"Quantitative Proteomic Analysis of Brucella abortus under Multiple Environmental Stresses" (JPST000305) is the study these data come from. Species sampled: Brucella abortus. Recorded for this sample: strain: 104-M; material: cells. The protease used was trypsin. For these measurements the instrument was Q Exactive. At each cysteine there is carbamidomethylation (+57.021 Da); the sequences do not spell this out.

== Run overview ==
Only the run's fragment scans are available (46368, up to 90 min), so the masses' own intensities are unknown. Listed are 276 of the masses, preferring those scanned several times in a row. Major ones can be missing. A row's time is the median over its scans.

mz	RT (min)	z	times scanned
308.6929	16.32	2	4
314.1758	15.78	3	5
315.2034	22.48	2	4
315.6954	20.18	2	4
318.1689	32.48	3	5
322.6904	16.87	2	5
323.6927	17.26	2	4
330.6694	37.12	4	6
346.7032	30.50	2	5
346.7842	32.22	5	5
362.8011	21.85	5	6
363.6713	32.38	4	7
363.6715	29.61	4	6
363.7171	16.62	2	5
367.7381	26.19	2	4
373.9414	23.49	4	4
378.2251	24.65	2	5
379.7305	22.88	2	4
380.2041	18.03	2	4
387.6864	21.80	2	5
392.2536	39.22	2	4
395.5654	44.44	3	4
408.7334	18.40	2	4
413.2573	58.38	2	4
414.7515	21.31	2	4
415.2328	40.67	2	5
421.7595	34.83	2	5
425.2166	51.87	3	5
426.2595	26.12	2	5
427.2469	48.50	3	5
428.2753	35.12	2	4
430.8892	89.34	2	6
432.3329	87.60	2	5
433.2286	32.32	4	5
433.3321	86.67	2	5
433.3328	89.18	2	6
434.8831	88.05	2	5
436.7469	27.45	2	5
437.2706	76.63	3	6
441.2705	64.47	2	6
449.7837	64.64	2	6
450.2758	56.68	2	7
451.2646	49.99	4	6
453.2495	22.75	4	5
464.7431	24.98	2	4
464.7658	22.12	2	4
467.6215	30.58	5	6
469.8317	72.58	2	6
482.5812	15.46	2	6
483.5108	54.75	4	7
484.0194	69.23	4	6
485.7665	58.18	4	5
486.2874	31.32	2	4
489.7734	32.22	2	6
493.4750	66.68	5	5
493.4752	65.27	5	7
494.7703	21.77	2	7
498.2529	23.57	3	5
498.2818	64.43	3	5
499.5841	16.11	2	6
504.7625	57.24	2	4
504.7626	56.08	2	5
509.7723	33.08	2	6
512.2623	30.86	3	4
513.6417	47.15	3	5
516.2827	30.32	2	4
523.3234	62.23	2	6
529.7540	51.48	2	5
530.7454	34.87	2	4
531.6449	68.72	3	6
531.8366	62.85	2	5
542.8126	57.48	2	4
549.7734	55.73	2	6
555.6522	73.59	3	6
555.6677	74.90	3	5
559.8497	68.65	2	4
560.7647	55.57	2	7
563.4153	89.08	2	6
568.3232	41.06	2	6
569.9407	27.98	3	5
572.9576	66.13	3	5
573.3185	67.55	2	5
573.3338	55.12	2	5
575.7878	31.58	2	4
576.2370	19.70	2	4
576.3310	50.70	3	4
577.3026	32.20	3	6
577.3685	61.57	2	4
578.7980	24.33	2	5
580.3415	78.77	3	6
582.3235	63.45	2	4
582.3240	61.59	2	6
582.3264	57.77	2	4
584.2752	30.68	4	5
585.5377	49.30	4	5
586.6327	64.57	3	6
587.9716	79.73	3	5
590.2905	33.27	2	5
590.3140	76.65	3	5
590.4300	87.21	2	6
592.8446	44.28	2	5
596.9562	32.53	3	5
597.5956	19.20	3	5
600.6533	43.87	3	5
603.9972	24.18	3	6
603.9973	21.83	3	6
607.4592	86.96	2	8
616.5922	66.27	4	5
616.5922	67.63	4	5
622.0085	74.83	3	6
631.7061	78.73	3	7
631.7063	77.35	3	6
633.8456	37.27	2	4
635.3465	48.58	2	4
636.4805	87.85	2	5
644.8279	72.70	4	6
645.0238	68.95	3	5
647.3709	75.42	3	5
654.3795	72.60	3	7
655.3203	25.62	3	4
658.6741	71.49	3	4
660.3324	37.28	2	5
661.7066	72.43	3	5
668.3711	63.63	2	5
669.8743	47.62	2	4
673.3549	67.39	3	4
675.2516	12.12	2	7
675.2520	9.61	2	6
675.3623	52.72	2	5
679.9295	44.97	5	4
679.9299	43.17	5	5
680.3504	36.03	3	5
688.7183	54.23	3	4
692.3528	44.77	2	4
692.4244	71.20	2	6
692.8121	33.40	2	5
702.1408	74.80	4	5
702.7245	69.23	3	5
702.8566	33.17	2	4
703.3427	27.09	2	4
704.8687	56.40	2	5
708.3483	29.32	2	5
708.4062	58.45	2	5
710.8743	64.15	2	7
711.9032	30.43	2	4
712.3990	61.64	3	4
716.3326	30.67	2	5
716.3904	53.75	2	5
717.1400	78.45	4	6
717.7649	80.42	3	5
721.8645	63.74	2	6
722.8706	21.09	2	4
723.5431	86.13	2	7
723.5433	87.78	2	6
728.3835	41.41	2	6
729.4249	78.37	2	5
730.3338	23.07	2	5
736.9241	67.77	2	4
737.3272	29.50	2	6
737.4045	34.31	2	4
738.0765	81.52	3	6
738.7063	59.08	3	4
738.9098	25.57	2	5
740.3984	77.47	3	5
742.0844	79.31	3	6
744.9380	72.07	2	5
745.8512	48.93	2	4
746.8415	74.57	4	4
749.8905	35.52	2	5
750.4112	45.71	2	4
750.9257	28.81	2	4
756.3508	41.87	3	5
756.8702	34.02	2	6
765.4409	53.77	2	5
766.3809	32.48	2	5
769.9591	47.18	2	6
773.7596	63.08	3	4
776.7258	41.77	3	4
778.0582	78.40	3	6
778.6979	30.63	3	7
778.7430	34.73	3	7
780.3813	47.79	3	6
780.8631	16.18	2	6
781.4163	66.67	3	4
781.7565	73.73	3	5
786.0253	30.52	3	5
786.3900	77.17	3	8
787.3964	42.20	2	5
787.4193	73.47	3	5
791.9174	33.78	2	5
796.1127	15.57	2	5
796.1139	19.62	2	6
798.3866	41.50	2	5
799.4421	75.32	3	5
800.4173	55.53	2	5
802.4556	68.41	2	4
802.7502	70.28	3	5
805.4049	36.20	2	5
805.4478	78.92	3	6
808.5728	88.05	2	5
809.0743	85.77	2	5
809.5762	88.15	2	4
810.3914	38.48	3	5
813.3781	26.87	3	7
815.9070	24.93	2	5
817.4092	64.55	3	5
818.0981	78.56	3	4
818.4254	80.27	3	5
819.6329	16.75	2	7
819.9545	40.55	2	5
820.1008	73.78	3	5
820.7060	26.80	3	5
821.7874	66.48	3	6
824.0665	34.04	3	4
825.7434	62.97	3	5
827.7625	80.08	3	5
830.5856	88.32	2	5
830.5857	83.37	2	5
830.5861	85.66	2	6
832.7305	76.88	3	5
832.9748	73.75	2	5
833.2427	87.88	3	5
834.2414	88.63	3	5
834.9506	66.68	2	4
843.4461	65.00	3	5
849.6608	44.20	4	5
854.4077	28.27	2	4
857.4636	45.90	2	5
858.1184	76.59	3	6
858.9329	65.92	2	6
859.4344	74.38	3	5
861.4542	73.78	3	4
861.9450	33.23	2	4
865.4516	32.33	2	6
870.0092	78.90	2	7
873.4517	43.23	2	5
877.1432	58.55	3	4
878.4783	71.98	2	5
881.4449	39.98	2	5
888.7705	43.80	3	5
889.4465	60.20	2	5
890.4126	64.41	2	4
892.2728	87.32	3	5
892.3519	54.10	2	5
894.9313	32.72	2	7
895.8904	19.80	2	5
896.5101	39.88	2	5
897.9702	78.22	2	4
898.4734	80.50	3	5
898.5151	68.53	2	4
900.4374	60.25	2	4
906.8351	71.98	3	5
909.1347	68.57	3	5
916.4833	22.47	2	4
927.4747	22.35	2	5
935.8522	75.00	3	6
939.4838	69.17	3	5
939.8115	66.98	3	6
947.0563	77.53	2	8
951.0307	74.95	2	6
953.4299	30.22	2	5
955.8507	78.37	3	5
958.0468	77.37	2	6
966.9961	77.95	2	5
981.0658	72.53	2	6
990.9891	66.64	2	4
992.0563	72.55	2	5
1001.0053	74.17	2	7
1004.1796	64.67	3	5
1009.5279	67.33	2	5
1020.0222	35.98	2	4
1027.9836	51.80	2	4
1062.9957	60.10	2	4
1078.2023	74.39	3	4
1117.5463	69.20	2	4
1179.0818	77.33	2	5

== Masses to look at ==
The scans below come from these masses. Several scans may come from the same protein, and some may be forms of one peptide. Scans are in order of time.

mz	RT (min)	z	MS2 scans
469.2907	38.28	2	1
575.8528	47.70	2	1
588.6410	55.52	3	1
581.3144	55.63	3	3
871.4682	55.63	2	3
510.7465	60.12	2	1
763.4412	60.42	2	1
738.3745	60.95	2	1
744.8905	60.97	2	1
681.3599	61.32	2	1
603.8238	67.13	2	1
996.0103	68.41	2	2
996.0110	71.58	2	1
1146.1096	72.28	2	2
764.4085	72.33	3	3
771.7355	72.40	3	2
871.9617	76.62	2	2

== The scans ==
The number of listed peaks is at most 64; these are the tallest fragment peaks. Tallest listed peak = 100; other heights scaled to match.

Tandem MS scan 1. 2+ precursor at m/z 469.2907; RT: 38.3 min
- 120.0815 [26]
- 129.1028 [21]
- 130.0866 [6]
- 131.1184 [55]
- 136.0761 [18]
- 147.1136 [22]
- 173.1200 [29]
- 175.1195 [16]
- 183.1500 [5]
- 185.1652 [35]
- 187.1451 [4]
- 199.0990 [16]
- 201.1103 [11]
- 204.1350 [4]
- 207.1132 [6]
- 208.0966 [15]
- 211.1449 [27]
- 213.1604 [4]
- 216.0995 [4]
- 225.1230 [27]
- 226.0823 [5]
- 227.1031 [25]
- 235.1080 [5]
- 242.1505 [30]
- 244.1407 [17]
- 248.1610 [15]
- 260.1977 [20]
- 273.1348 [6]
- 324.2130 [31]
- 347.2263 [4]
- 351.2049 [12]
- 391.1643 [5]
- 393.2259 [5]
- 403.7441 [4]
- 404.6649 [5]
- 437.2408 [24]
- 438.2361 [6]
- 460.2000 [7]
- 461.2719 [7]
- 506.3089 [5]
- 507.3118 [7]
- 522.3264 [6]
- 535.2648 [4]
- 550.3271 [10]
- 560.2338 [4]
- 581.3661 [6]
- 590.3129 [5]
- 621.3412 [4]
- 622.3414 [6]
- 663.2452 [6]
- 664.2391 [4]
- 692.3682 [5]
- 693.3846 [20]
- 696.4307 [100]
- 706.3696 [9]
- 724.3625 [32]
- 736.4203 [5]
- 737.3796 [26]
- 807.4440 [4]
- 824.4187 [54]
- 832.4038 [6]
Top hit: unassigned

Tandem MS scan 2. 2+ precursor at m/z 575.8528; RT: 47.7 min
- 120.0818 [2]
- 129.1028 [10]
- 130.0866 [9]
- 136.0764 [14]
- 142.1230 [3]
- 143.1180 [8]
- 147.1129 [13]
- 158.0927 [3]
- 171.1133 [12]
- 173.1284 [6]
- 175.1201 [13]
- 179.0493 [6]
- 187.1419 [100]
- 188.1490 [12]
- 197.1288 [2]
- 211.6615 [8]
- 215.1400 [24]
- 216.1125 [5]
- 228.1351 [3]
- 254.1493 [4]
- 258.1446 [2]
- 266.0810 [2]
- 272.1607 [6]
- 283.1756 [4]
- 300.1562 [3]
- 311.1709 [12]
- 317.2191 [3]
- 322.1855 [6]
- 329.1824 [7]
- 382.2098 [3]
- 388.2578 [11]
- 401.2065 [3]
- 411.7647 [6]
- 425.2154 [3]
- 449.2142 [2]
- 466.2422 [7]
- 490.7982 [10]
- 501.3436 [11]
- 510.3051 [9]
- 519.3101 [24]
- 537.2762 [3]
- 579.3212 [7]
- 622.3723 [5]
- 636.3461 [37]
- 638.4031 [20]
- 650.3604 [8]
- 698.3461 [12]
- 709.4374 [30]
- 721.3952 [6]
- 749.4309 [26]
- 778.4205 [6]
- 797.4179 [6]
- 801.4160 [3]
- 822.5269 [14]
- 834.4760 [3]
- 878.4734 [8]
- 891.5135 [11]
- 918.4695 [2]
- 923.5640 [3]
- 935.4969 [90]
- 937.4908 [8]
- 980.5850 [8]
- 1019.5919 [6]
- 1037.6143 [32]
Top hit: unknown
Some peaks fit a peptide that may have been co-isolated: TLGELGLYQR, 2+, precursor 575.32. Ions: y1 175.1201, b2 215.1400, b3 272.1607, y3 466.2422, y4 579.3212, y5 636.3461, y6 749.4309, y7 878.4734, y8 935.4969

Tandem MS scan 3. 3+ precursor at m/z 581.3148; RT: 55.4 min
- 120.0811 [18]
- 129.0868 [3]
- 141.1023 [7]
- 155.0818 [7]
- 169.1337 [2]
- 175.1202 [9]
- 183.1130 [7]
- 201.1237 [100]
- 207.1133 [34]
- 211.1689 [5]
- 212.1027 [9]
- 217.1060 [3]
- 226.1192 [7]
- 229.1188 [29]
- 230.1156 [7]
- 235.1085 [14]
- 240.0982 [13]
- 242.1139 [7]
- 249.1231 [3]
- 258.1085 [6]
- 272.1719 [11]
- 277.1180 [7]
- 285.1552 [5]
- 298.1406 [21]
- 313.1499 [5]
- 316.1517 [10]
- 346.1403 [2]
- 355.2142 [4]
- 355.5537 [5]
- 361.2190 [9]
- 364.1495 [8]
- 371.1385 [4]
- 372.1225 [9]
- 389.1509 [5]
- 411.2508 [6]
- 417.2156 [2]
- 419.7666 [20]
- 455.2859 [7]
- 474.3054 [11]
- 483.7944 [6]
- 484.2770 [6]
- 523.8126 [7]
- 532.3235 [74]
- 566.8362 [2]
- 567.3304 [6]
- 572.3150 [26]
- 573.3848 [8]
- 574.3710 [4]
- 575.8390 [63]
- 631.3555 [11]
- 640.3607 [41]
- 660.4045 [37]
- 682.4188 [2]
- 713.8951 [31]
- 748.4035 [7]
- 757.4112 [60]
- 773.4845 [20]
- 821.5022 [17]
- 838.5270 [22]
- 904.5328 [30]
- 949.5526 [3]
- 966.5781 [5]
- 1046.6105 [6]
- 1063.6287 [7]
Top hit: DLSFESPGAPLSLRPR
Confidence: 99%
Could also be: none in contention
Protein: Protein-export protein SecB (secB, P0C125)
Peaks accounted for:
- 175.1202: y1
- 272.1719: y2
- 838.5270: y7
- 419.7666: y7²⁺
- 455.2859: y8²⁺
- 966.5781: y9
- 483.7944: y9²⁺
- 532.3235: y10²⁺
- 575.8390: y11²⁺
- 640.3607: y12²⁺
- 713.8951: y13²⁺
- 757.4112: y14²⁺
- 229.1188: b2
- 316.1517: b3
- 411.2508: y3-NH3
- 821.5022: y7-NH3
- 949.5526: y9-NH3
- 1046.6105: y10-NH3
- 523.8126: y10-NH3²⁺
- 566.8362: y11-H2O²⁺
- 567.3304: y11-NH3²⁺
- 631.3555: y12-H2O²⁺
- 748.4035: y14-H2O²⁺
- 298.1406: b3-H2O
- 201.1237: a2
- 155.0818: internal-PG
- 207.1133: internal-SF-CO
- 226.1192: internal-PGA
- 235.1085: internal-SF
- 242.1139: internal-SPG
- 249.1231: internal-FE-CO
- 277.1180: internal-FE
- 313.1499: internal-SPGA
- 346.1403: internal-SFE-H2O
- 364.1495: internal-SFE
- 120.0811: imm F
Further peaks fit a co-eluting peptide: QEMLSVLSVR, 2+, precursor 581.32. Ions: b2 258.1085, y3 361.2190, b3 389.1509, y4 474.3054, y6 660.4045, y7 773.4845, y8 904.5328

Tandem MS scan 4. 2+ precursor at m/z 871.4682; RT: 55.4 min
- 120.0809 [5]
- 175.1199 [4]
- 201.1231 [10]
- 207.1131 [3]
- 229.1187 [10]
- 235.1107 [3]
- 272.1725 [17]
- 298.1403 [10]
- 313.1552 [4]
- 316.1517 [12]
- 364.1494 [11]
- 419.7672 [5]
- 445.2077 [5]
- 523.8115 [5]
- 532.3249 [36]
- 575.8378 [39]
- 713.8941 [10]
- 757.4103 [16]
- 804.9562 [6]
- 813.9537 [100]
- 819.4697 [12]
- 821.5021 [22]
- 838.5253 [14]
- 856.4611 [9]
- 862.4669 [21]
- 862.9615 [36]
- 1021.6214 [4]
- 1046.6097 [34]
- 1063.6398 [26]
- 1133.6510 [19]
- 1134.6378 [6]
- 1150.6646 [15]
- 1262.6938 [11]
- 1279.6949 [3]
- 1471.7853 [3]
Same neutral mass as scan 3, at another charge and at about the same time. The peaks in common include scan 3's b3, y1, y2, y7, y10²⁺, y11²⁺, y13²⁺ and y14²⁺.
Top hit: DLSFESPGAPLSLRPR
Confidence: 99%
Could also be: none in contention
Protein: Protein-export protein SecB (secB, P0C125)
Peaks accounted for:
- 175.1199: y1
- 272.1725: y2
- 838.5253: y7
- 1063.6398: y10
- 532.3249: y10²⁺
- 1150.6646: y11
- 575.8378: y11²⁺
- 1279.6949: y12
- 713.8941: y13²⁺
- 757.4103: y14²⁺
- 813.9537: y15²⁺
- 229.1187: b2
- 316.1517: b3
- 821.5021: y7-NH3
- 1046.6097: y10-NH3
- 523.8115: y10-NH3²⁺
- 1133.6510: y11-NH3
- 1262.6938: y12-NH3
- 804.9562: y15-H2O²⁺
- 298.1403: b3-H2O
- 445.2077: b4-H2O
- 201.1231: a2
- 862.4669: p-H2O²⁺
- 862.9615: p-NH3²⁺
- 364.1494: internal-SFE
- 120.0809: imm F

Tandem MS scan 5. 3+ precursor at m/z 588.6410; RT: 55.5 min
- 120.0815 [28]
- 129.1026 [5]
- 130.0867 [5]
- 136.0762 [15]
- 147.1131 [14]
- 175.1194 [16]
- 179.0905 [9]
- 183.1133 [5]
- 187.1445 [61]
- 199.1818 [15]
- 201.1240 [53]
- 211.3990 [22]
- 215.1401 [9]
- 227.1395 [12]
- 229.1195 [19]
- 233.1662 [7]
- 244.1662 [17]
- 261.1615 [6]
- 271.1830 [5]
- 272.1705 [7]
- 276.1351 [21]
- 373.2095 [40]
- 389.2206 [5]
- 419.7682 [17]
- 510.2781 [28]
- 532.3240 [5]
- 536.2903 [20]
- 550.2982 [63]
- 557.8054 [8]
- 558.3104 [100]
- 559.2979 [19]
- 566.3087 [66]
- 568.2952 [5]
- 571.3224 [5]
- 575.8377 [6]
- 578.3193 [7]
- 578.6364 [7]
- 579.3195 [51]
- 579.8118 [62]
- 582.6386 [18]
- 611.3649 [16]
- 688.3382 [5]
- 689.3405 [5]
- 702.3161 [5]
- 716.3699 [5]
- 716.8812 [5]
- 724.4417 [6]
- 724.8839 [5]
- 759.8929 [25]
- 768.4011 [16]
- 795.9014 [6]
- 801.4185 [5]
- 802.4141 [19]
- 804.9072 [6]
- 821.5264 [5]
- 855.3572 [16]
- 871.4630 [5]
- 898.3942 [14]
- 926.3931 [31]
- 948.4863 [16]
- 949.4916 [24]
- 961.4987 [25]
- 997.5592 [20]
Relative to scan 3, this peptide measures about 21.98 Da heavier. The peaks in common include that scan's b2, y1, y2, y7²⁺, y10²⁺ and y11²⁺. Shifted by that mass, divided by the ion's charge: that scan's y13²⁺ to 724.8839, y14²⁺ to 768.4011.
Top hit: DLSFESPGAPLSLRPR and a sodium ion in place of a proton (+21.982 Da), position not fixed by the fragments
Confidence: 90%
Could also be: none in contention
Protein: Protein-export protein SecB (secB, P0C125)
Peaks accounted for:
- 175.1194: y1
- 272.1705: y2
- 271.1830: y4²⁺
- 419.7682: y7²⁺
- 532.3240: y10²⁺
- 575.8377: y11²⁺
- 724.8839: y13²⁺
- 768.4011: y14²⁺
- 550.2982: y15³⁺
- 229.1195: b2
- 855.3572: b8
- 926.3931: b9
- 611.3649: y5-NH3
- 724.4417: y6-NH3
- 716.3699: y13-NH3²⁺
- 759.8929: y14-NH3²⁺
- 201.1240: a2
- 898.3942: a9
- 582.6386: p-H2O³⁺
- 120.0815: imm F

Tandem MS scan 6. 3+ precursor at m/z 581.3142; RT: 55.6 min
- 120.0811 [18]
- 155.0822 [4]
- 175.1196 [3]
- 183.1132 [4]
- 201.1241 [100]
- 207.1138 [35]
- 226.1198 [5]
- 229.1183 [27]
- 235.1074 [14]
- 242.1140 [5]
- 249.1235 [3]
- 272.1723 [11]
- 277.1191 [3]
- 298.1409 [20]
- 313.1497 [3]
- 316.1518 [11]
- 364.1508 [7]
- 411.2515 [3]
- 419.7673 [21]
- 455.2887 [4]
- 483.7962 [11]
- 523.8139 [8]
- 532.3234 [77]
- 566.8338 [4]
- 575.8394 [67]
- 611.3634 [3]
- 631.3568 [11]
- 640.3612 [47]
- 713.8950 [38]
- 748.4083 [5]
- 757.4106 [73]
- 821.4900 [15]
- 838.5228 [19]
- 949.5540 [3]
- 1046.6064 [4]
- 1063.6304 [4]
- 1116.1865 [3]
The same neutral mass as scan 4, at another charge and at about the same time. Shared peaks include scan 4's y1, y2, y7, y10, y10²⁺, y11²⁺, y13²⁺ and y14²⁺.
Top hit: DLSFESPGAPLSLRPR
Confidence: 99%
Could also be: none in contention
Protein: Protein-export protein SecB (secB, P0C125)
Peaks accounted for:
- 175.1196: y1
- 272.1723: y2
- 838.5228: y7
- 419.7673: y7²⁺
- 455.2887: y8²⁺
- 483.7962: y9²⁺
- 1063.6304: y10
- 532.3234: y10²⁺
- 575.8394: y11²⁺
- 640.3612: y12²⁺
- 713.8950: y13²⁺
- 757.4106: y14²⁺
- 229.1183: b2
- 316.1518: b3
- 411.2515: y3-NH3
- 611.3634: y5-NH3
- 949.5540: y9-NH3
- 1046.6064: y10-NH3
- 523.8139: y10-NH3²⁺
- 566.8338: y11-H2O²⁺
- 631.3568: y12-H2O²⁺
- 748.4083: y14-H2O²⁺
- 298.1409: b3-H2O
- 201.1241: a2
- 155.0822: internal-PG
- 207.1138: internal-SF-CO
- 226.1198: internal-PGA
- 235.1074: internal-SF
- 242.1140: internal-SPG
- 249.1235: internal-FE-CO
- 277.1191: internal-FE
- 313.1497: internal-SPGA
- 364.1508: internal-SFE
- 120.0811: imm F

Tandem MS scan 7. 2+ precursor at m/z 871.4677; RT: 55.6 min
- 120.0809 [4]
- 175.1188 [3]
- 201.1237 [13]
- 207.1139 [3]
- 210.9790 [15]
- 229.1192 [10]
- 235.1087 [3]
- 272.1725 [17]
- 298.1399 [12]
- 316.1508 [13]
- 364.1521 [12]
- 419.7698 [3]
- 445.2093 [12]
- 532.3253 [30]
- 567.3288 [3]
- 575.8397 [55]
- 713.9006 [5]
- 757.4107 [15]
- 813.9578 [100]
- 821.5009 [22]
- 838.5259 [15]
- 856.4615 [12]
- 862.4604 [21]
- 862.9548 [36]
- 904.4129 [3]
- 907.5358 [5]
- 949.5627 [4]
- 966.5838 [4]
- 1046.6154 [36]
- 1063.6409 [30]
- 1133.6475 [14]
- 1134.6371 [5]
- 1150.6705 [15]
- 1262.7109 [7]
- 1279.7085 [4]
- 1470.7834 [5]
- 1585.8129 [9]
The same neutral mass as scan 6, at another charge and at about the same time. The peaks in common include that scan's y1, y2, y7, y10, y10²⁺, y11²⁺, y13²⁺ and y14²⁺.
Top hit: DLSFESPGAPLSLRPR
Confidence: 99%
Could also be: none in contention
Protein: Protein-export protein SecB (secB, P0C125)
Peaks accounted for:
- 175.1188: y1
- 272.1725: y2
- 838.5259: y7
- 966.5838: y9
- 1063.6409: y10
- 532.3253: y10²⁺
- 1150.6705: y11
- 575.8397: y11²⁺
- 1279.7085: y12
- 713.9006: y13²⁺
- 757.4107: y14²⁺
- 813.9578: y15²⁺
- 229.1192: b2
- 316.1508: b3
- 904.4129: b9
- 1470.7834: b14
- 821.5009: y7-NH3
- 949.5627: y9-NH3
- 1046.6154: y10-NH3
- 1133.6475: y11-NH3
- 567.3288: y11-NH3²⁺
- 298.1399: b3-H2O
- 445.2093: b4-H2O
- 201.1237: a2
- 862.4604: p-H2O²⁺
- 862.9548: p-NH3²⁺
- 207.1139: internal-SF-CO
- 235.1087: internal-SF
- 364.1521: internal-SFE
- 120.0809: imm F

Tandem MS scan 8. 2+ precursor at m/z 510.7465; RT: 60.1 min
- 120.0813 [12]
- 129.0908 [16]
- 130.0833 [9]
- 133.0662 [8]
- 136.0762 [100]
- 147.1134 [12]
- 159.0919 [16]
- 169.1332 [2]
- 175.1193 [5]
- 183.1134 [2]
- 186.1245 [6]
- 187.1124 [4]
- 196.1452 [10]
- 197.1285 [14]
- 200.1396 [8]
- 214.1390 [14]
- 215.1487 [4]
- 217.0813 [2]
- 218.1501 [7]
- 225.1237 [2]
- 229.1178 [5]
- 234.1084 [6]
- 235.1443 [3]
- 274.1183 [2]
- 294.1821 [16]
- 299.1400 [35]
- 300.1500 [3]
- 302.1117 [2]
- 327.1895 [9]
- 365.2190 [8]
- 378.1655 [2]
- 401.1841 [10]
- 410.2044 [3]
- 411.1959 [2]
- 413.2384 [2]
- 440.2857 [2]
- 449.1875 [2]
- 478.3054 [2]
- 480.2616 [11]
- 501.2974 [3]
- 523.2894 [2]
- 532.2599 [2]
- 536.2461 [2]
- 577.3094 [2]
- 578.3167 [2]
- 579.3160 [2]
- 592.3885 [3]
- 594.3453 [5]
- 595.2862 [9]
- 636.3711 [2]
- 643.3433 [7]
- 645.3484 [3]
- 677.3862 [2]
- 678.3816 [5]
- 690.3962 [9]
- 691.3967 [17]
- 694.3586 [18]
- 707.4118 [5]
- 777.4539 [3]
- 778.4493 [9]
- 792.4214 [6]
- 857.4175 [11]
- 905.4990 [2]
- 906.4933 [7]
Top hit: YYVDWFK
Confidence: 99%
Could also be: none in contention
Protein: D-erythrulose 1-phosphate 3-epimerase (eryC, Q2YIQ3)
Peaks accounted for:
- 147.1134: y1
- 294.1821: y2
- 480.2616: y3
- 595.2862: y4
- 694.3586: y5
- 857.4175: y6
- 299.1400: a2
- 274.1183: internal-DW-CO
- 302.1117: internal-DW
- 378.1655: internal-YVD
- 401.1841: internal-VDW
- 120.0813: imm F
- 136.0762: imm Y
- 159.0919: imm W

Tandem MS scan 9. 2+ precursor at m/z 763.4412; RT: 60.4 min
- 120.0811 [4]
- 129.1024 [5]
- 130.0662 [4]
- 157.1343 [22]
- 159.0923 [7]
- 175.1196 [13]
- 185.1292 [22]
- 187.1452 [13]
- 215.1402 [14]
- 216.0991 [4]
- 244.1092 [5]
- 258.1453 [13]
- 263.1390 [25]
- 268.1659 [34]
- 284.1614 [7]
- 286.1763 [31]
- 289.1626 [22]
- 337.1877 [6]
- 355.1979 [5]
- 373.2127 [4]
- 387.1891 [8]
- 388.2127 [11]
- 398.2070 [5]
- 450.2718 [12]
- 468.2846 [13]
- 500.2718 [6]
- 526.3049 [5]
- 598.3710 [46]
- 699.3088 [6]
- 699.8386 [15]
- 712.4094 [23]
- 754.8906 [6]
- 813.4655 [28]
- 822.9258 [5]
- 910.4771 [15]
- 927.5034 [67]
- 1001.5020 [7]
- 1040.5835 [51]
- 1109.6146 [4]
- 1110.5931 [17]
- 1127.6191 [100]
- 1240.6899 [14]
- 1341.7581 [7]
Top hit: ALTLSLNTNPLVNR
Confidence: 99%
Could also be: none in contention
Protein: D-erythrulose 1-phosphate 3-epimerase (eryC, Q2YIQ3)
Peaks accounted for:
- 175.1196: y1
- 289.1626: y2
- 598.3710: y5
- 712.4094: y6
- 813.4655: y7
- 927.5034: y8
- 1040.5835: y9
- 1127.6191: y10
- 1240.6899: y11
- 1341.7581: y12
- 185.1292: b2
- 286.1763: b3
- 910.4771: y8-NH3
- 1109.6146: y10-H2O
- 1110.5931: y10-NH3
- 268.1659: b3-H2O
- 468.2846: b5-H2O
- 157.1343: a2
- 187.1452: internal-LT-CO
- 215.1402: internal-LT
- 216.0991: internal-NT

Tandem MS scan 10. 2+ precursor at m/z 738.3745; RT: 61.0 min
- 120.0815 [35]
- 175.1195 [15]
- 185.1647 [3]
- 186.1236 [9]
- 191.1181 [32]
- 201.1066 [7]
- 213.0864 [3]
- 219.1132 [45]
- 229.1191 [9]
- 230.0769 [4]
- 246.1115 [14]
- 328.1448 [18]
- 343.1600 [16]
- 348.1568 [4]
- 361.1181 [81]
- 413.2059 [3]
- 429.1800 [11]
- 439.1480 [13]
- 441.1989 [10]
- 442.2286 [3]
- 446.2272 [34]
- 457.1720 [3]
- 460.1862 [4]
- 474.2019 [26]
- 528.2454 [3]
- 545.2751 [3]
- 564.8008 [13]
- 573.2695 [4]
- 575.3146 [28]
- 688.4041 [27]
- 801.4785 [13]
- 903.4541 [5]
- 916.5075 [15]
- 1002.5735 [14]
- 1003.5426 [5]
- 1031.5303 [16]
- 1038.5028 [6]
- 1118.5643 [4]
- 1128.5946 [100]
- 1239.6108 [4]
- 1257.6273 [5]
Top hit: FAEPDDLIETVAR
Confidence: 99%
Could also be: none in contention
Protein: D-erythrulose 1-phosphate 3-epimerase (eryC, Q2YIQ3)
Peaks accounted for:
- 175.1195: y1
- 575.3146: y5
- 688.4041: y6
- 801.4785: y7
- 916.5075: y8
- 1031.5303: y9
- 1128.5946: y10
- 564.8008: y10²⁺
- 1257.6273: y11
- 219.1132: b2
- 348.1568: b3
- 1239.6108: y11-H2O
- 191.1181: a2
- 213.0864: internal-PD
- 229.1191: internal-DL
- 441.1989: internal-PDDL
- 120.0815: imm F

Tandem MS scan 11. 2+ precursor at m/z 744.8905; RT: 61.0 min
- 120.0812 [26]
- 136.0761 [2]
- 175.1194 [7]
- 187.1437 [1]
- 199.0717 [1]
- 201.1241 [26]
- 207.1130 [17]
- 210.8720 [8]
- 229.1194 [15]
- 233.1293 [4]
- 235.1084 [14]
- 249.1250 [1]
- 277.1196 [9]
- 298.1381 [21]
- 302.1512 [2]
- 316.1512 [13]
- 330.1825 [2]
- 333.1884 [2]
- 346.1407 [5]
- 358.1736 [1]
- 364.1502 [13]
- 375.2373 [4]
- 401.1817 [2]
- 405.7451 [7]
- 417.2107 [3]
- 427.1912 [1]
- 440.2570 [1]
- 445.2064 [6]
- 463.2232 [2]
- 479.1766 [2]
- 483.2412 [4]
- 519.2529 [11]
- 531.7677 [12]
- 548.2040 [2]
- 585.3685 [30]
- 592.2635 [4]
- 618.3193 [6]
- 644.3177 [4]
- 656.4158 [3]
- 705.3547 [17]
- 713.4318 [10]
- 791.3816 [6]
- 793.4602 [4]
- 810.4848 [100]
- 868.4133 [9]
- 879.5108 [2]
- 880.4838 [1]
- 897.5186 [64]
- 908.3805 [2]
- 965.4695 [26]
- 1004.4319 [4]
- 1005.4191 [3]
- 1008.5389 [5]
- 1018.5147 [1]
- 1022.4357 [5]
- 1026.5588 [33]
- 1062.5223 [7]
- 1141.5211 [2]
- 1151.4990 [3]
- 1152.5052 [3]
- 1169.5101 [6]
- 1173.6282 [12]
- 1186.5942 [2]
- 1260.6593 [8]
Against scan 6, the neutral mass is about 253.15 Da lighter. The peaks in common include scan 6's b2, b3 and y1. Shifted by that mass, divided by the ion's charge: that scan's y7 to 585.3685 (y5 here), y10 to 810.4848 (y8 here), y10²⁺ to 405.7451 (y8²⁺ here).
Top hit: DLSFESPGAPLSLR
Confidence: 99%
Could also be: none in contention
Protein: Protein-export protein SecB (secB, P0C125)
Peaks accounted for:
- 175.1194: y1
- 375.2373: y3
- 585.3685: y5
- 656.4158: y6
- 713.4318: y7
- 810.4848: y8
- 405.7451: y8²⁺
- 897.5186: y9
- 1026.5588: y10
- 1173.6282: y11
- 1260.6593: y12
- 229.1194: b2
- 316.1512: b3
- 463.2232: b4
- 592.2635: b5
- 793.4602: y8-NH3
- 879.5108: y9-H2O
- 880.4838: y9-NH3
- 440.2570: y9-H2O²⁺
- 298.1381: b3-H2O
- 445.2064: b4-H2O
- 201.1241: a2
- 207.1130: internal-SF-CO
- 235.1084: internal-SF
- 249.1250: internal-FE-CO
- 277.1196: internal-FE
- 346.1407: internal-SFE-H2O
- 364.1502: internal-SFE
- 120.0812: imm F

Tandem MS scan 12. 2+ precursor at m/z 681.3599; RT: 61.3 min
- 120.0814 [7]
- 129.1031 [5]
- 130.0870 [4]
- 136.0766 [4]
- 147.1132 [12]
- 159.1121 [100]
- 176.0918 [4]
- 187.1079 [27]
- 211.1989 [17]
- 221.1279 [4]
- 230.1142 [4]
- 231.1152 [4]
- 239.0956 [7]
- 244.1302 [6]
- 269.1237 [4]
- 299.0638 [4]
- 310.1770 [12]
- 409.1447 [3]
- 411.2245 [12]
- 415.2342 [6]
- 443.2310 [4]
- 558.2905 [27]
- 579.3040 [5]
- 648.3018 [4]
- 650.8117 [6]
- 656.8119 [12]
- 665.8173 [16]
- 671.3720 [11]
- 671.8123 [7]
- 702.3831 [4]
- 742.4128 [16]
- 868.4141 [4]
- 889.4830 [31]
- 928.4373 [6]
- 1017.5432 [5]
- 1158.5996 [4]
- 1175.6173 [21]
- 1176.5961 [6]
Top hit: SVGTQFAIFTYK
Confidence: 99%
Could also be: none in contention
Protein: D-erythrulose 1-phosphate 3-epimerase (eryC, Q2YIQ3)
Peaks accounted for:
- 147.1132: y1
- 310.1770: y2
- 411.2245: y3
- 558.2905: y4
- 671.3720: y5
- 742.4128: y6
- 889.4830: y7
- 1017.5432: y8
- 1175.6173: y10
- 187.1079: b2
- 244.1302: b3
- 129.1031: y1-H2O
- 130.0870: y1-NH3
- 579.3040: y10-H2O²⁺
- 159.1121: a2
- 230.1142: internal-TQ
- 120.0814: imm F
- 136.0766: imm Y

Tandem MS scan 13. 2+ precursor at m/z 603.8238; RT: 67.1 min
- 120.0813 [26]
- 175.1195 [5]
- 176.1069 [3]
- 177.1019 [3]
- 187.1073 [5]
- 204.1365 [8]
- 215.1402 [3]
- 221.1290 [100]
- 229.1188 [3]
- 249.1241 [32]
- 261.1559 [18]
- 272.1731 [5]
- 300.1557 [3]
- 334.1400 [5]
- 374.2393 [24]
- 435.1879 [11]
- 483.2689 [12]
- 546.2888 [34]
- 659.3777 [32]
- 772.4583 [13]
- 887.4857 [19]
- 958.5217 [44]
Top hit: TFADIIGDLGGK
Confidence: 99%
Could also be: none in contention
Protein: D-erythrulose 1-phosphate 3-epimerase (eryC, Q2YIQ3)
Peaks accounted for:
- 204.1365: y2
- 261.1559: y3
- 374.2393: y4
- 546.2888: y6
- 659.3777: y7
- 772.4583: y8
- 887.4857: y9
- 958.5217: y10
- 249.1241: b2
- 435.1879: b4
- 187.1073: y2-NH3
- 221.1290: a2
- 229.1188: internal-DI
- 300.1557: internal-ADI
- 334.1400: internal-FAD
- 120.0813: imm F

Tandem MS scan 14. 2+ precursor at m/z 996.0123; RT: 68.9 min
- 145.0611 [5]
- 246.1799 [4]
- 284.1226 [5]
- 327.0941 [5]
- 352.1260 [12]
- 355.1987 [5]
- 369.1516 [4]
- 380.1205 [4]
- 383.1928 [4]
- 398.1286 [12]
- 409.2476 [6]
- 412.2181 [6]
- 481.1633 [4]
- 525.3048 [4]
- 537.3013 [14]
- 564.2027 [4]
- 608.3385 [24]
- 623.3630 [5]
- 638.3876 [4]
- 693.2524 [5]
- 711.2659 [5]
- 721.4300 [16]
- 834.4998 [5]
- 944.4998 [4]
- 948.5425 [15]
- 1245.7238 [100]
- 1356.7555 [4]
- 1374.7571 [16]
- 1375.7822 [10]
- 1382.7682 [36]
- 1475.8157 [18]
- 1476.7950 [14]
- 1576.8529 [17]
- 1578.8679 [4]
Top hit: NGN[Deamidated]GATTEPSLNILAQYVK
Confidence: 70%
Could also be: N[Deamidated]GNGATTEPSLNILAQYVK (20%)
Protein: Protein-export protein SecB (secB, P0C125)
Peaks accounted for (top candidate):
- 246.1799: y2
- 409.2476: y3
- 537.3013: y4
- 608.3385: y5
- 721.4300: y6
- 834.4998: y7
- 948.5425: y8
- 1245.7238: y11
- 623.3630: y11²⁺
- 1374.7571: y12
- 1475.8157: y13
- 1576.8529: y14
- 1356.7555: y12-H2O
- 327.0941: b4-NH3
- 398.1286: b5-NH3
- 412.2181: internal-PSLN
- 525.3048: internal-PSLNI
- 638.3876: internal-PSLNIL

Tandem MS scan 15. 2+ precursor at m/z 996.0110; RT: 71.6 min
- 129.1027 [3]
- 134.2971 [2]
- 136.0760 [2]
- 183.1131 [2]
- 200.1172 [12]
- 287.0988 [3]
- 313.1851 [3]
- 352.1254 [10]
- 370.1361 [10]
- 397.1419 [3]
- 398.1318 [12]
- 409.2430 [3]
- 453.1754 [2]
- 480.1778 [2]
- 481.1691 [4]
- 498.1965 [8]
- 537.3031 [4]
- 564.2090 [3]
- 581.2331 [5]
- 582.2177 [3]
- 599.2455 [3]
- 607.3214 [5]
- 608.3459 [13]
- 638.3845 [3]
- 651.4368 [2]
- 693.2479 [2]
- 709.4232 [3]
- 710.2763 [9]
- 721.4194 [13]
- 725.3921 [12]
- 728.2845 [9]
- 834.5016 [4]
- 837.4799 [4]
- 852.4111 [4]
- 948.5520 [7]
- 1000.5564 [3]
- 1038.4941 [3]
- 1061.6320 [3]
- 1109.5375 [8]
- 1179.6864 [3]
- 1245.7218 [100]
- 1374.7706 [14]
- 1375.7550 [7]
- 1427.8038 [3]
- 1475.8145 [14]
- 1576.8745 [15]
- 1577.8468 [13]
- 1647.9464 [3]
Top hit: NGN[Deamidated]GATTEPSLNILAQYVK
Confidence: 60%
Could also be: N[Deamidated]GNGATTEPSLNILAQYVK (30%)
Protein: Protein-export protein SecB (secB, P0C125)
Peaks accounted for (top candidate):
- 409.2430: y3
- 537.3031: y4
- 608.3459: y5
- 721.4194: y6
- 834.5016: y7
- 948.5520: y8
- 1061.6320: y9
- 1245.7218: y11
- 1374.7706: y12
- 1475.8145: y13
- 1576.8745: y14
- 287.0988: b3
- 129.1027: y1-H2O
- 397.1419: b5-H2O
- 398.1318: b5-NH3
- 498.1965: b6-H2O
- 599.2455: b7-H2O
- 728.2845: b8-H2O
- 313.1851: internal-LAQ
- 638.3845: internal-PSLNIL
- 136.0760: imm Y

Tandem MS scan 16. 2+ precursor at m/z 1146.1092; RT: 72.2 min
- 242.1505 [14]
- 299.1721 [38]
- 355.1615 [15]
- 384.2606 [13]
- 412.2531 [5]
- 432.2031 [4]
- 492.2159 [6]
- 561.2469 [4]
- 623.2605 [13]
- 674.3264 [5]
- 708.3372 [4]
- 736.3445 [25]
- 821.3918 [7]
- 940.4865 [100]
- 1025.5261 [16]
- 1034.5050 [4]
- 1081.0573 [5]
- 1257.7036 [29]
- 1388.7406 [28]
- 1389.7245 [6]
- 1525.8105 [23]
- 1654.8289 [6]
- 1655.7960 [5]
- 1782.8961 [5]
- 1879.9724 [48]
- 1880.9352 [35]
Top hit: IQGIPQEHMLPLLFIECPR
Confidence: 99%
Could also be: none in contention
Protein: Protein-export protein SecB (secB, P0C125)
Peaks accounted for:
- 432.2031: y3
- 561.2469: y4
- 674.3264: y5
- 821.3918: y6
- 1257.7036: y10
- 1388.7406: y11
- 1525.8105: y12
- 1654.8289: y13
- 1782.8961: y14
- 1879.9724: y15
- 940.4865: y15²⁺
- 1025.5261: y17²⁺
- 242.1505: b2
- 299.1721: b3
- 412.2531: b4
- 1034.5050: b9
- 1081.0573: y18-NH3²⁺
- 384.2606: a4
- 355.1615: internal-PQE
- 623.2605: internal-PQEHM
- 736.3445: internal-PQEHML

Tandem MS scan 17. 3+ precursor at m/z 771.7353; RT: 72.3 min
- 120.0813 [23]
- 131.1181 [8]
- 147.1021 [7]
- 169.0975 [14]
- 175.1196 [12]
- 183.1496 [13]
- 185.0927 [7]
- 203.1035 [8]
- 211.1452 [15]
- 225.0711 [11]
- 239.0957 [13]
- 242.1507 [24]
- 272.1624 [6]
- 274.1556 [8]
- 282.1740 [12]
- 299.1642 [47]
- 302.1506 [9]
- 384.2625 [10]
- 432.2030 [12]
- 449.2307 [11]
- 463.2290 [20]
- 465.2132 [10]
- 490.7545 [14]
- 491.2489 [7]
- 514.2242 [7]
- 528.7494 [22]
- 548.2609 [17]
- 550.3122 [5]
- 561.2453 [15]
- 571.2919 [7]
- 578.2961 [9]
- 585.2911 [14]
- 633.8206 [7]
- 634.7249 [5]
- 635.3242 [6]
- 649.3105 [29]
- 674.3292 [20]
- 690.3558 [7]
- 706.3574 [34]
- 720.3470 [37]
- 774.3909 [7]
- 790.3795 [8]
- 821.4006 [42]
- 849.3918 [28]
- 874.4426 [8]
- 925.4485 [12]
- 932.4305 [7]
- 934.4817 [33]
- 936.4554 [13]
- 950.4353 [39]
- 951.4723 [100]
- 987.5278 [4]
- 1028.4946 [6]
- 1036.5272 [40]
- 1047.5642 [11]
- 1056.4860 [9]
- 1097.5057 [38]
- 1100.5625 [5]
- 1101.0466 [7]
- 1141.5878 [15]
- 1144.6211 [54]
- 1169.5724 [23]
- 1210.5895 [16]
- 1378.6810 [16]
Against scan 16, this peptide measures about 21.98 Da heavier. Recurring here: that scan's b2, y3, y4, y5 and y6. Moved by the same mass, divided by the ion's charge: that scan's b9 to 1056.4860, y15²⁺ to 951.4723, y17²⁺ to 1036.5272.
Top hit: IQGIPQEHMLPLLFIECPR + a sodium ion in place of a proton (+21.982 Da) (site open)
Confidence: 90%
Could also be: none in contention
Protein: Protein-export protein SecB (secB, P0C125)
Peaks accounted for:
- 175.1196: y1
- 432.2030: y3
- 561.2453: y4
- 674.3292: y5
- 821.4006: y6
- 934.4817: y7
- 1047.5642: y8
- 1144.6211: y9
- 951.4723: y15²⁺
- 1036.5272: y17²⁺
- 1100.5625: y18²⁺
- 242.1507: b2
- 925.4485: b8
- 463.2290: b8²⁺
- 1056.4860: b9
- 528.7494: b9²⁺
- 1169.5724: b10
- 585.2911: b10²⁺
- 633.8206: b11²⁺
- 690.3558: b12²⁺
- 1028.4946: a9
- 1141.5878: a10
- 183.1496: internal-IP-CO
- 211.1452: internal-IP
- 120.0813: imm F

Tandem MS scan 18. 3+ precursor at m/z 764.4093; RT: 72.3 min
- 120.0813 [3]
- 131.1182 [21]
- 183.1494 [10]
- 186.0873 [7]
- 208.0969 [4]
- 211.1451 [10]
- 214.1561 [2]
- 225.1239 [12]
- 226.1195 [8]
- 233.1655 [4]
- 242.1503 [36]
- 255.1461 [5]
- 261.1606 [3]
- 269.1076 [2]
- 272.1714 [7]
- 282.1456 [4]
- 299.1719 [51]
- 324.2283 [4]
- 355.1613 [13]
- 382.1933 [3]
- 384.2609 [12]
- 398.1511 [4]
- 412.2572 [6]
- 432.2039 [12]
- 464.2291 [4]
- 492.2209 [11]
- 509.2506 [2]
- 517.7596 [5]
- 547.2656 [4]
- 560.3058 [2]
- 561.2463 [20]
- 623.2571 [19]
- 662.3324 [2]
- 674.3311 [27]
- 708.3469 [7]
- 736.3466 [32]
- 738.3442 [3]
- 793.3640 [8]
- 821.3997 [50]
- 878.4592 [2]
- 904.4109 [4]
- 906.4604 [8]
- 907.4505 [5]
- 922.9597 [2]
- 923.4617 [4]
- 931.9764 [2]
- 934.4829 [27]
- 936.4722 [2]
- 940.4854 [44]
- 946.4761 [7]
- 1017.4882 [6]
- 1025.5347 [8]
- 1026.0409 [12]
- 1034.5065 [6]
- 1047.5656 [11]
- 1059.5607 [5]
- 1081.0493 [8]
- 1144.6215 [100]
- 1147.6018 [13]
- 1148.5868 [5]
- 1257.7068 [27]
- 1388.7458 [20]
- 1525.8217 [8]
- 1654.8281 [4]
Same neutral mass as scan 16, in a different charge state and at about the same time. Recurring here: that scan's y3, y4, y5, y6, y10, y11, y15²⁺ and y17²⁺.
Top hit: IQGIPQEHMLPLLFIECPR
Confidence: 99%
Could also be: none in contention
Protein: Protein-export protein SecB (secB, P0C125)
Peaks accounted for:
- 272.1714: y2
- 432.2039: y3
- 561.2463: y4
- 674.3311: y5
- 821.3997: y6
- 934.4829: y7
- 1047.5656: y8
- 1144.6215: y9
- 1257.7068: y10
- 1388.7458: y11
- 940.4854: y15²⁺
- 1025.5347: y17²⁺
- 242.1503: b2
- 299.1719: b3
- 412.2572: b4
- 1034.5065: b9
- 517.7596: b9²⁺
- 1147.6018: b10
- 255.1461: y2-NH3
- 931.9764: y15-NH3²⁺
- 1081.0493: y18-NH3²⁺
- 225.1239: b2-NH3
- 282.1456: b3-NH3
- 1017.4882: b9-NH3
- 509.2506: b9-NH3²⁺
- 214.1561: a2
- 384.2609: a4
- 183.1494: internal-IP-CO
- 186.0873: internal-QG
- 211.1451: internal-IP
- 226.1195: internal-PQ
- 233.1655: internal-LF-CO
- 261.1606: internal-LF
- 269.1076: internal-HM
- 324.2283: internal-LPL
- 355.1613: internal-PQE
- 382.1933: internal-HML
- 398.1511: internal-EHM
- 492.2209: internal-PQEH
- 736.3466: internal-PQEHML
- 120.0813: imm F
- 1026.0409: y17²⁺ isotope

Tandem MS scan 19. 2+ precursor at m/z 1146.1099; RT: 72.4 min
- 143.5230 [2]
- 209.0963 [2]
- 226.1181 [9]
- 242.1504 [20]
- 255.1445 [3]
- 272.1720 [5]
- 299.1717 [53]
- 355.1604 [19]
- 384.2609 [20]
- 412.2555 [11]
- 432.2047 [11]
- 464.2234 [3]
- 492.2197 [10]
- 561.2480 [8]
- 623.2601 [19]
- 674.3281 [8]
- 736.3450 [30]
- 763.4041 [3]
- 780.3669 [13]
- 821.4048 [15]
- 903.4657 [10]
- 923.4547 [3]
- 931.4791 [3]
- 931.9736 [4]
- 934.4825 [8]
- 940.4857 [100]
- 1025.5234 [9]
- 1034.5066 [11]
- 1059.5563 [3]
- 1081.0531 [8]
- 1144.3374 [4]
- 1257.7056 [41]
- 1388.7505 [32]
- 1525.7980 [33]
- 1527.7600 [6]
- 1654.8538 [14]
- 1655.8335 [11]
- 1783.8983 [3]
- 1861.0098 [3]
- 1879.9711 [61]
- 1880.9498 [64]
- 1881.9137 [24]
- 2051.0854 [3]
The same neutral mass as scan 18, at another charge and at about the same time. Recurring here: scan 18's y4, y5, y6, y7, y10, y11, y15²⁺ and y17²⁺.
Top hit: IQGIPQEHMLPLLFIECPR
Confidence: 99%
Could also be: none in contention
Protein: Protein-export protein SecB (secB, P0C125)
Peaks accounted for:
- 272.1720: y2
- 432.2047: y3
- 561.2480: y4
- 674.3281: y5
- 821.4048: y6
- 934.4825: y7
- 1257.7056: y10
- 1388.7505: y11
- 1525.7980: y12
- 763.4041: y12²⁺
- 1654.8538: y13
- 1879.9711: y15
- 940.4857: y15²⁺
- 1025.5234: y17²⁺
- 242.1504: b2
- 299.1717: b3
- 412.2555: b4
- 903.4657: b8
- 1034.5066: b9
- 255.1445: y2-NH3
- 931.4791: y15-H2O²⁺
- 931.9736: y15-NH3²⁺
- 1081.0531: y18-NH3²⁺
- 384.2609: a4
- 226.1181: internal-PQ
- 355.1604: internal-PQE
- 492.2197: internal-PQEH
- 623.2601: internal-PQEHM
- 736.3450: internal-PQEHML

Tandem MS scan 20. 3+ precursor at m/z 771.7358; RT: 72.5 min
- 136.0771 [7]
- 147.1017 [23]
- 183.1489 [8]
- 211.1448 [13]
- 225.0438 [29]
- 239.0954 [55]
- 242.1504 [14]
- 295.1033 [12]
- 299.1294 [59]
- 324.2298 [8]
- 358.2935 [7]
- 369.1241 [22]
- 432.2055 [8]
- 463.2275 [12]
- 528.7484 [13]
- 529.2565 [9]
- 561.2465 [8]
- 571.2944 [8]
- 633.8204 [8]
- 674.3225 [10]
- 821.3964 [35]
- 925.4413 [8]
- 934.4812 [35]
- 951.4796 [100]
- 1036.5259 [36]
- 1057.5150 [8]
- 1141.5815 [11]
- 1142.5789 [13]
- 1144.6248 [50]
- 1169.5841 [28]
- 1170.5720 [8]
The same precursor as scan 17 and at about the same time. The peaks in common include that scan's y3, y4, y5, y6, y7, y9, y15²⁺ and y17²⁺.
Top hit: IQGIPQEHMLPLLFIECPR with a sodium ion in place of a proton (+21.982 Da); the site is not settled
Confidence: 90%
Could also be: none in contention
Protein: Protein-export protein SecB (secB, P0C125)
Peaks accounted for:
- 432.2055: y3
- 561.2465: y4
- 674.3225: y5
- 821.3964: y6
- 934.4812: y7
- 1144.6248: y9
- 951.4796: y15²⁺
- 1036.5259: y17²⁺
- 242.1504: b2
- 925.4413: b8
- 463.2275: b8²⁺
- 528.7484: b9²⁺
- 1169.5841: b10
- 633.8204: b11²⁺
- 1141.5815: a10
- 183.1489: internal-IP-CO
- 211.1448: internal-IP
- 324.2298: internal-LPL
- 1142.5789: a10 isotope

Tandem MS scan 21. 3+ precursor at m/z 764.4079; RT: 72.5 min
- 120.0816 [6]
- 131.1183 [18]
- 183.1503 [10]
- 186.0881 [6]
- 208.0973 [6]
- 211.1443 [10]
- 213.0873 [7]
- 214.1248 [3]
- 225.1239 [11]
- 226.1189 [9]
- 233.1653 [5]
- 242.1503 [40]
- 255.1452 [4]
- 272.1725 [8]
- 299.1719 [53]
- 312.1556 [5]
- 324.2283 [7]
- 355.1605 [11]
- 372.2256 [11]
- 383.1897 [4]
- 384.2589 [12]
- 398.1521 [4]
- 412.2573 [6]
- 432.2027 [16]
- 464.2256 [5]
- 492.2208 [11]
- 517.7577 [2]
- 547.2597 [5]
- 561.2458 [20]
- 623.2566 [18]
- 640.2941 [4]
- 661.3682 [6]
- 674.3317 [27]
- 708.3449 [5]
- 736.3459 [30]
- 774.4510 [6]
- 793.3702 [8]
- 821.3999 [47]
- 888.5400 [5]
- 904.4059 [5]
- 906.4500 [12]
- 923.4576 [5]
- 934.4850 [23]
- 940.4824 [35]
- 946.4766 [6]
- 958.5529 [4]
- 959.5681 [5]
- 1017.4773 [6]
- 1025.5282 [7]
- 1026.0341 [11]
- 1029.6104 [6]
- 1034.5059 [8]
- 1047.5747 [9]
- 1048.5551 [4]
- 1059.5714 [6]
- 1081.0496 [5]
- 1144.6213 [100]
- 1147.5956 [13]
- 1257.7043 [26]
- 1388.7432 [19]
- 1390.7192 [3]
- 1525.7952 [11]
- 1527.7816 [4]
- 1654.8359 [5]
The same neutral mass as scan 16, at another charge and at about the same time. The peaks in common include that scan's y5, y6, y10, y11, y12, y13, y15²⁺ and y17²⁺.
Top hit: IQGIPQEHMLPLLFIECPR
Confidence: 99%
Could also be: none in contention
Protein: Protein-export protein SecB (secB, P0C125)
Peaks accounted for:
- 272.1725: y2
- 432.2027: y3
- 561.2458: y4
- 674.3317: y5
- 821.3999: y6
- 934.4850: y7
- 1047.5747: y8
- 1144.6213: y9
- 1257.7043: y10
- 1388.7432: y11
- 1525.7952: y12
- 1654.8359: y13
- 940.4824: y15²⁺
- 1025.5282: y17²⁺
- 242.1503: b2
- 299.1719: b3
- 412.2573: b4
- 1034.5059: b9
- 517.7577: b9²⁺
- 1147.5956: b10
- 255.1452: y2-NH3
- 1081.0496: y18-NH3²⁺
- 225.1239: b2-NH3
- 1017.4773: b9-NH3
- 384.2589: a4
- 183.1503: internal-IP-CO
- 186.0881: internal-QG
- 211.1443: internal-IP
- 226.1189: internal-PQ
- 324.2283: internal-LPL
- 355.1605: internal-PQE
- 398.1521: internal-EHM
- 492.2208: internal-PQEH
- 736.3459: internal-PQEHML
- 120.0816: imm F
- 1026.0341: y17²⁺ isotope

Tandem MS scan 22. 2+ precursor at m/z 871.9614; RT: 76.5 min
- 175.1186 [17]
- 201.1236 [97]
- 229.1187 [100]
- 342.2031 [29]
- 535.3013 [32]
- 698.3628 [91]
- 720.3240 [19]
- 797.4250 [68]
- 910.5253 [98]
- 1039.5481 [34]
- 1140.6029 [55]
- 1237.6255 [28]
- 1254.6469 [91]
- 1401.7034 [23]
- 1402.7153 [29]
Top hit: DILFNTELVYGGVFR
Confidence: 99%
Could also be: none in contention
Protein: Protein-export protein SecB (secB, P0C125)
Peaks accounted for:
- 175.1186: y1
- 535.3013: y5
- 698.3628: y6
- 797.4250: y7
- 910.5253: y8
- 1039.5481: y9
- 1140.6029: y10
- 1254.6469: y11
- 1401.7034: y12
- 229.1187: b2
- 342.2031: b3
- 1237.6255: y11-NH3
- 201.1236: a2
- 1402.7153: y12 isotope

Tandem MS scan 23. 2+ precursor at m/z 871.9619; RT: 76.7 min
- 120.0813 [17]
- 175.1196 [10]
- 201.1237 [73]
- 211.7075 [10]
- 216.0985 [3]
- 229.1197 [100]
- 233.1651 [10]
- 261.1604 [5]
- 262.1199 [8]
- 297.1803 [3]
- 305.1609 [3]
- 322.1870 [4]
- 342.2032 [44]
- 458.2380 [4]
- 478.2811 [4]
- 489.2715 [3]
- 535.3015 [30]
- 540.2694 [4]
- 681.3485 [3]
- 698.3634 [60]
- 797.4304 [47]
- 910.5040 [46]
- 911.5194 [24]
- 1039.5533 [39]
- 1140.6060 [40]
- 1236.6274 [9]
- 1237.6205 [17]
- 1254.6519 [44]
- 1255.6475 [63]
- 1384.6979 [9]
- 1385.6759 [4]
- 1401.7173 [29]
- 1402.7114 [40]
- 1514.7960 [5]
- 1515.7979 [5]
Same precursor as scan 22 and at about the same time. Recurring here: that scan's y1, y5, y6, y7, y9, y10, y11 and y12.
Top hit: DILFNTELVYGGVFR
Confidence: 99%
Could also be: none in contention
Protein: Protein-export protein SecB (secB, P0C125)
Peaks accounted for:
- 175.1196: y1
- 322.1870: y2
- 478.2811: y4
- 535.3015: y5
- 698.3634: y6
- 797.4304: y7
- 910.5040: y8
- 1039.5533: y9
- 1140.6060: y10
- 1254.6519: y11
- 1401.7173: y12
- 1514.7960: y13
- 229.1197: b2
- 342.2032: b3
- 489.2715: b4
- 305.1609: y2-NH3
- 1236.6274: y11-H2O
- 1237.6205: y11-NH3
- 1384.6979: y12-NH3
- 201.1237: a2
- 216.0985: internal-NT
- 233.1651: internal-LF-CO
- 261.1604: internal-LF
- 262.1199: internal-FN
- 120.0813: imm F
- 1255.6475: y11 isotope
- 1402.7114: y12 isotope
- 1515.7979: y13 isotope

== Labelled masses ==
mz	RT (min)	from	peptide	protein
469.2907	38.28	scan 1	unlabelled	-
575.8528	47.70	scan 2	unlabelled	-
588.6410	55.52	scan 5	DLSFESPGAPLSLRPR with a sodium ion in place of a proton (+21.982 Da) (unlocalised)	secB
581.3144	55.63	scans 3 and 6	DLSFESPGAPLSLRPR	secB
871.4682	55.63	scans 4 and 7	DLSFESPGAPLSLRPR	secB
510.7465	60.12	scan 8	YYVDWFK	eryC
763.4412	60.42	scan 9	ALTLSLNTNPLVNR	eryC
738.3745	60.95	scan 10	FAEPDDLIETVAR	eryC
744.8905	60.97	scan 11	DLSFESPGAPLSLR	secB
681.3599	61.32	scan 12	SVGTQFAIFTYK	eryC
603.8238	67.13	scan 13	TFADIIGDLGGK	eryC
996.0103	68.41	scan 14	NGN[Deamidated]GATTEPSLNILAQYVK (uncertain)	secB
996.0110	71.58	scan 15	NGN[Deamidated]GATTEPSLNILAQYVK (uncertain)	secB
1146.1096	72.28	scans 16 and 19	IQGIPQEHMLPLLFIECPR	secB
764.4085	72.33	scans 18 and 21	IQGIPQEHMLPLLFIECPR	secB
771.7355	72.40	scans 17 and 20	IQGIPQEHMLPLLFIECPR with a sodium ion in place of a proton (+21.982 Da); the site is not settled	secB
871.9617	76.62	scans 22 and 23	DILFNTELVYGGVFR	secB

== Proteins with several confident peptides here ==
- Scans 3, 4, 5, 6, 7, 11, 14, 15, 16, 17, 18, 19, 20, 21, 22 and 23: 5 peptides of Protein-export protein SecB (secB, P0C125). These scans cover residues 11-45 and 82-115 of its 163 residues.
- Scans 8, 9, 10, 12 and 13: 5 peptides of D-erythrulose 1-phosphate 3-epimerase (eryC, Q2YIQ3). These scans cover residues 2-28 and 93-123 of its 310 residues.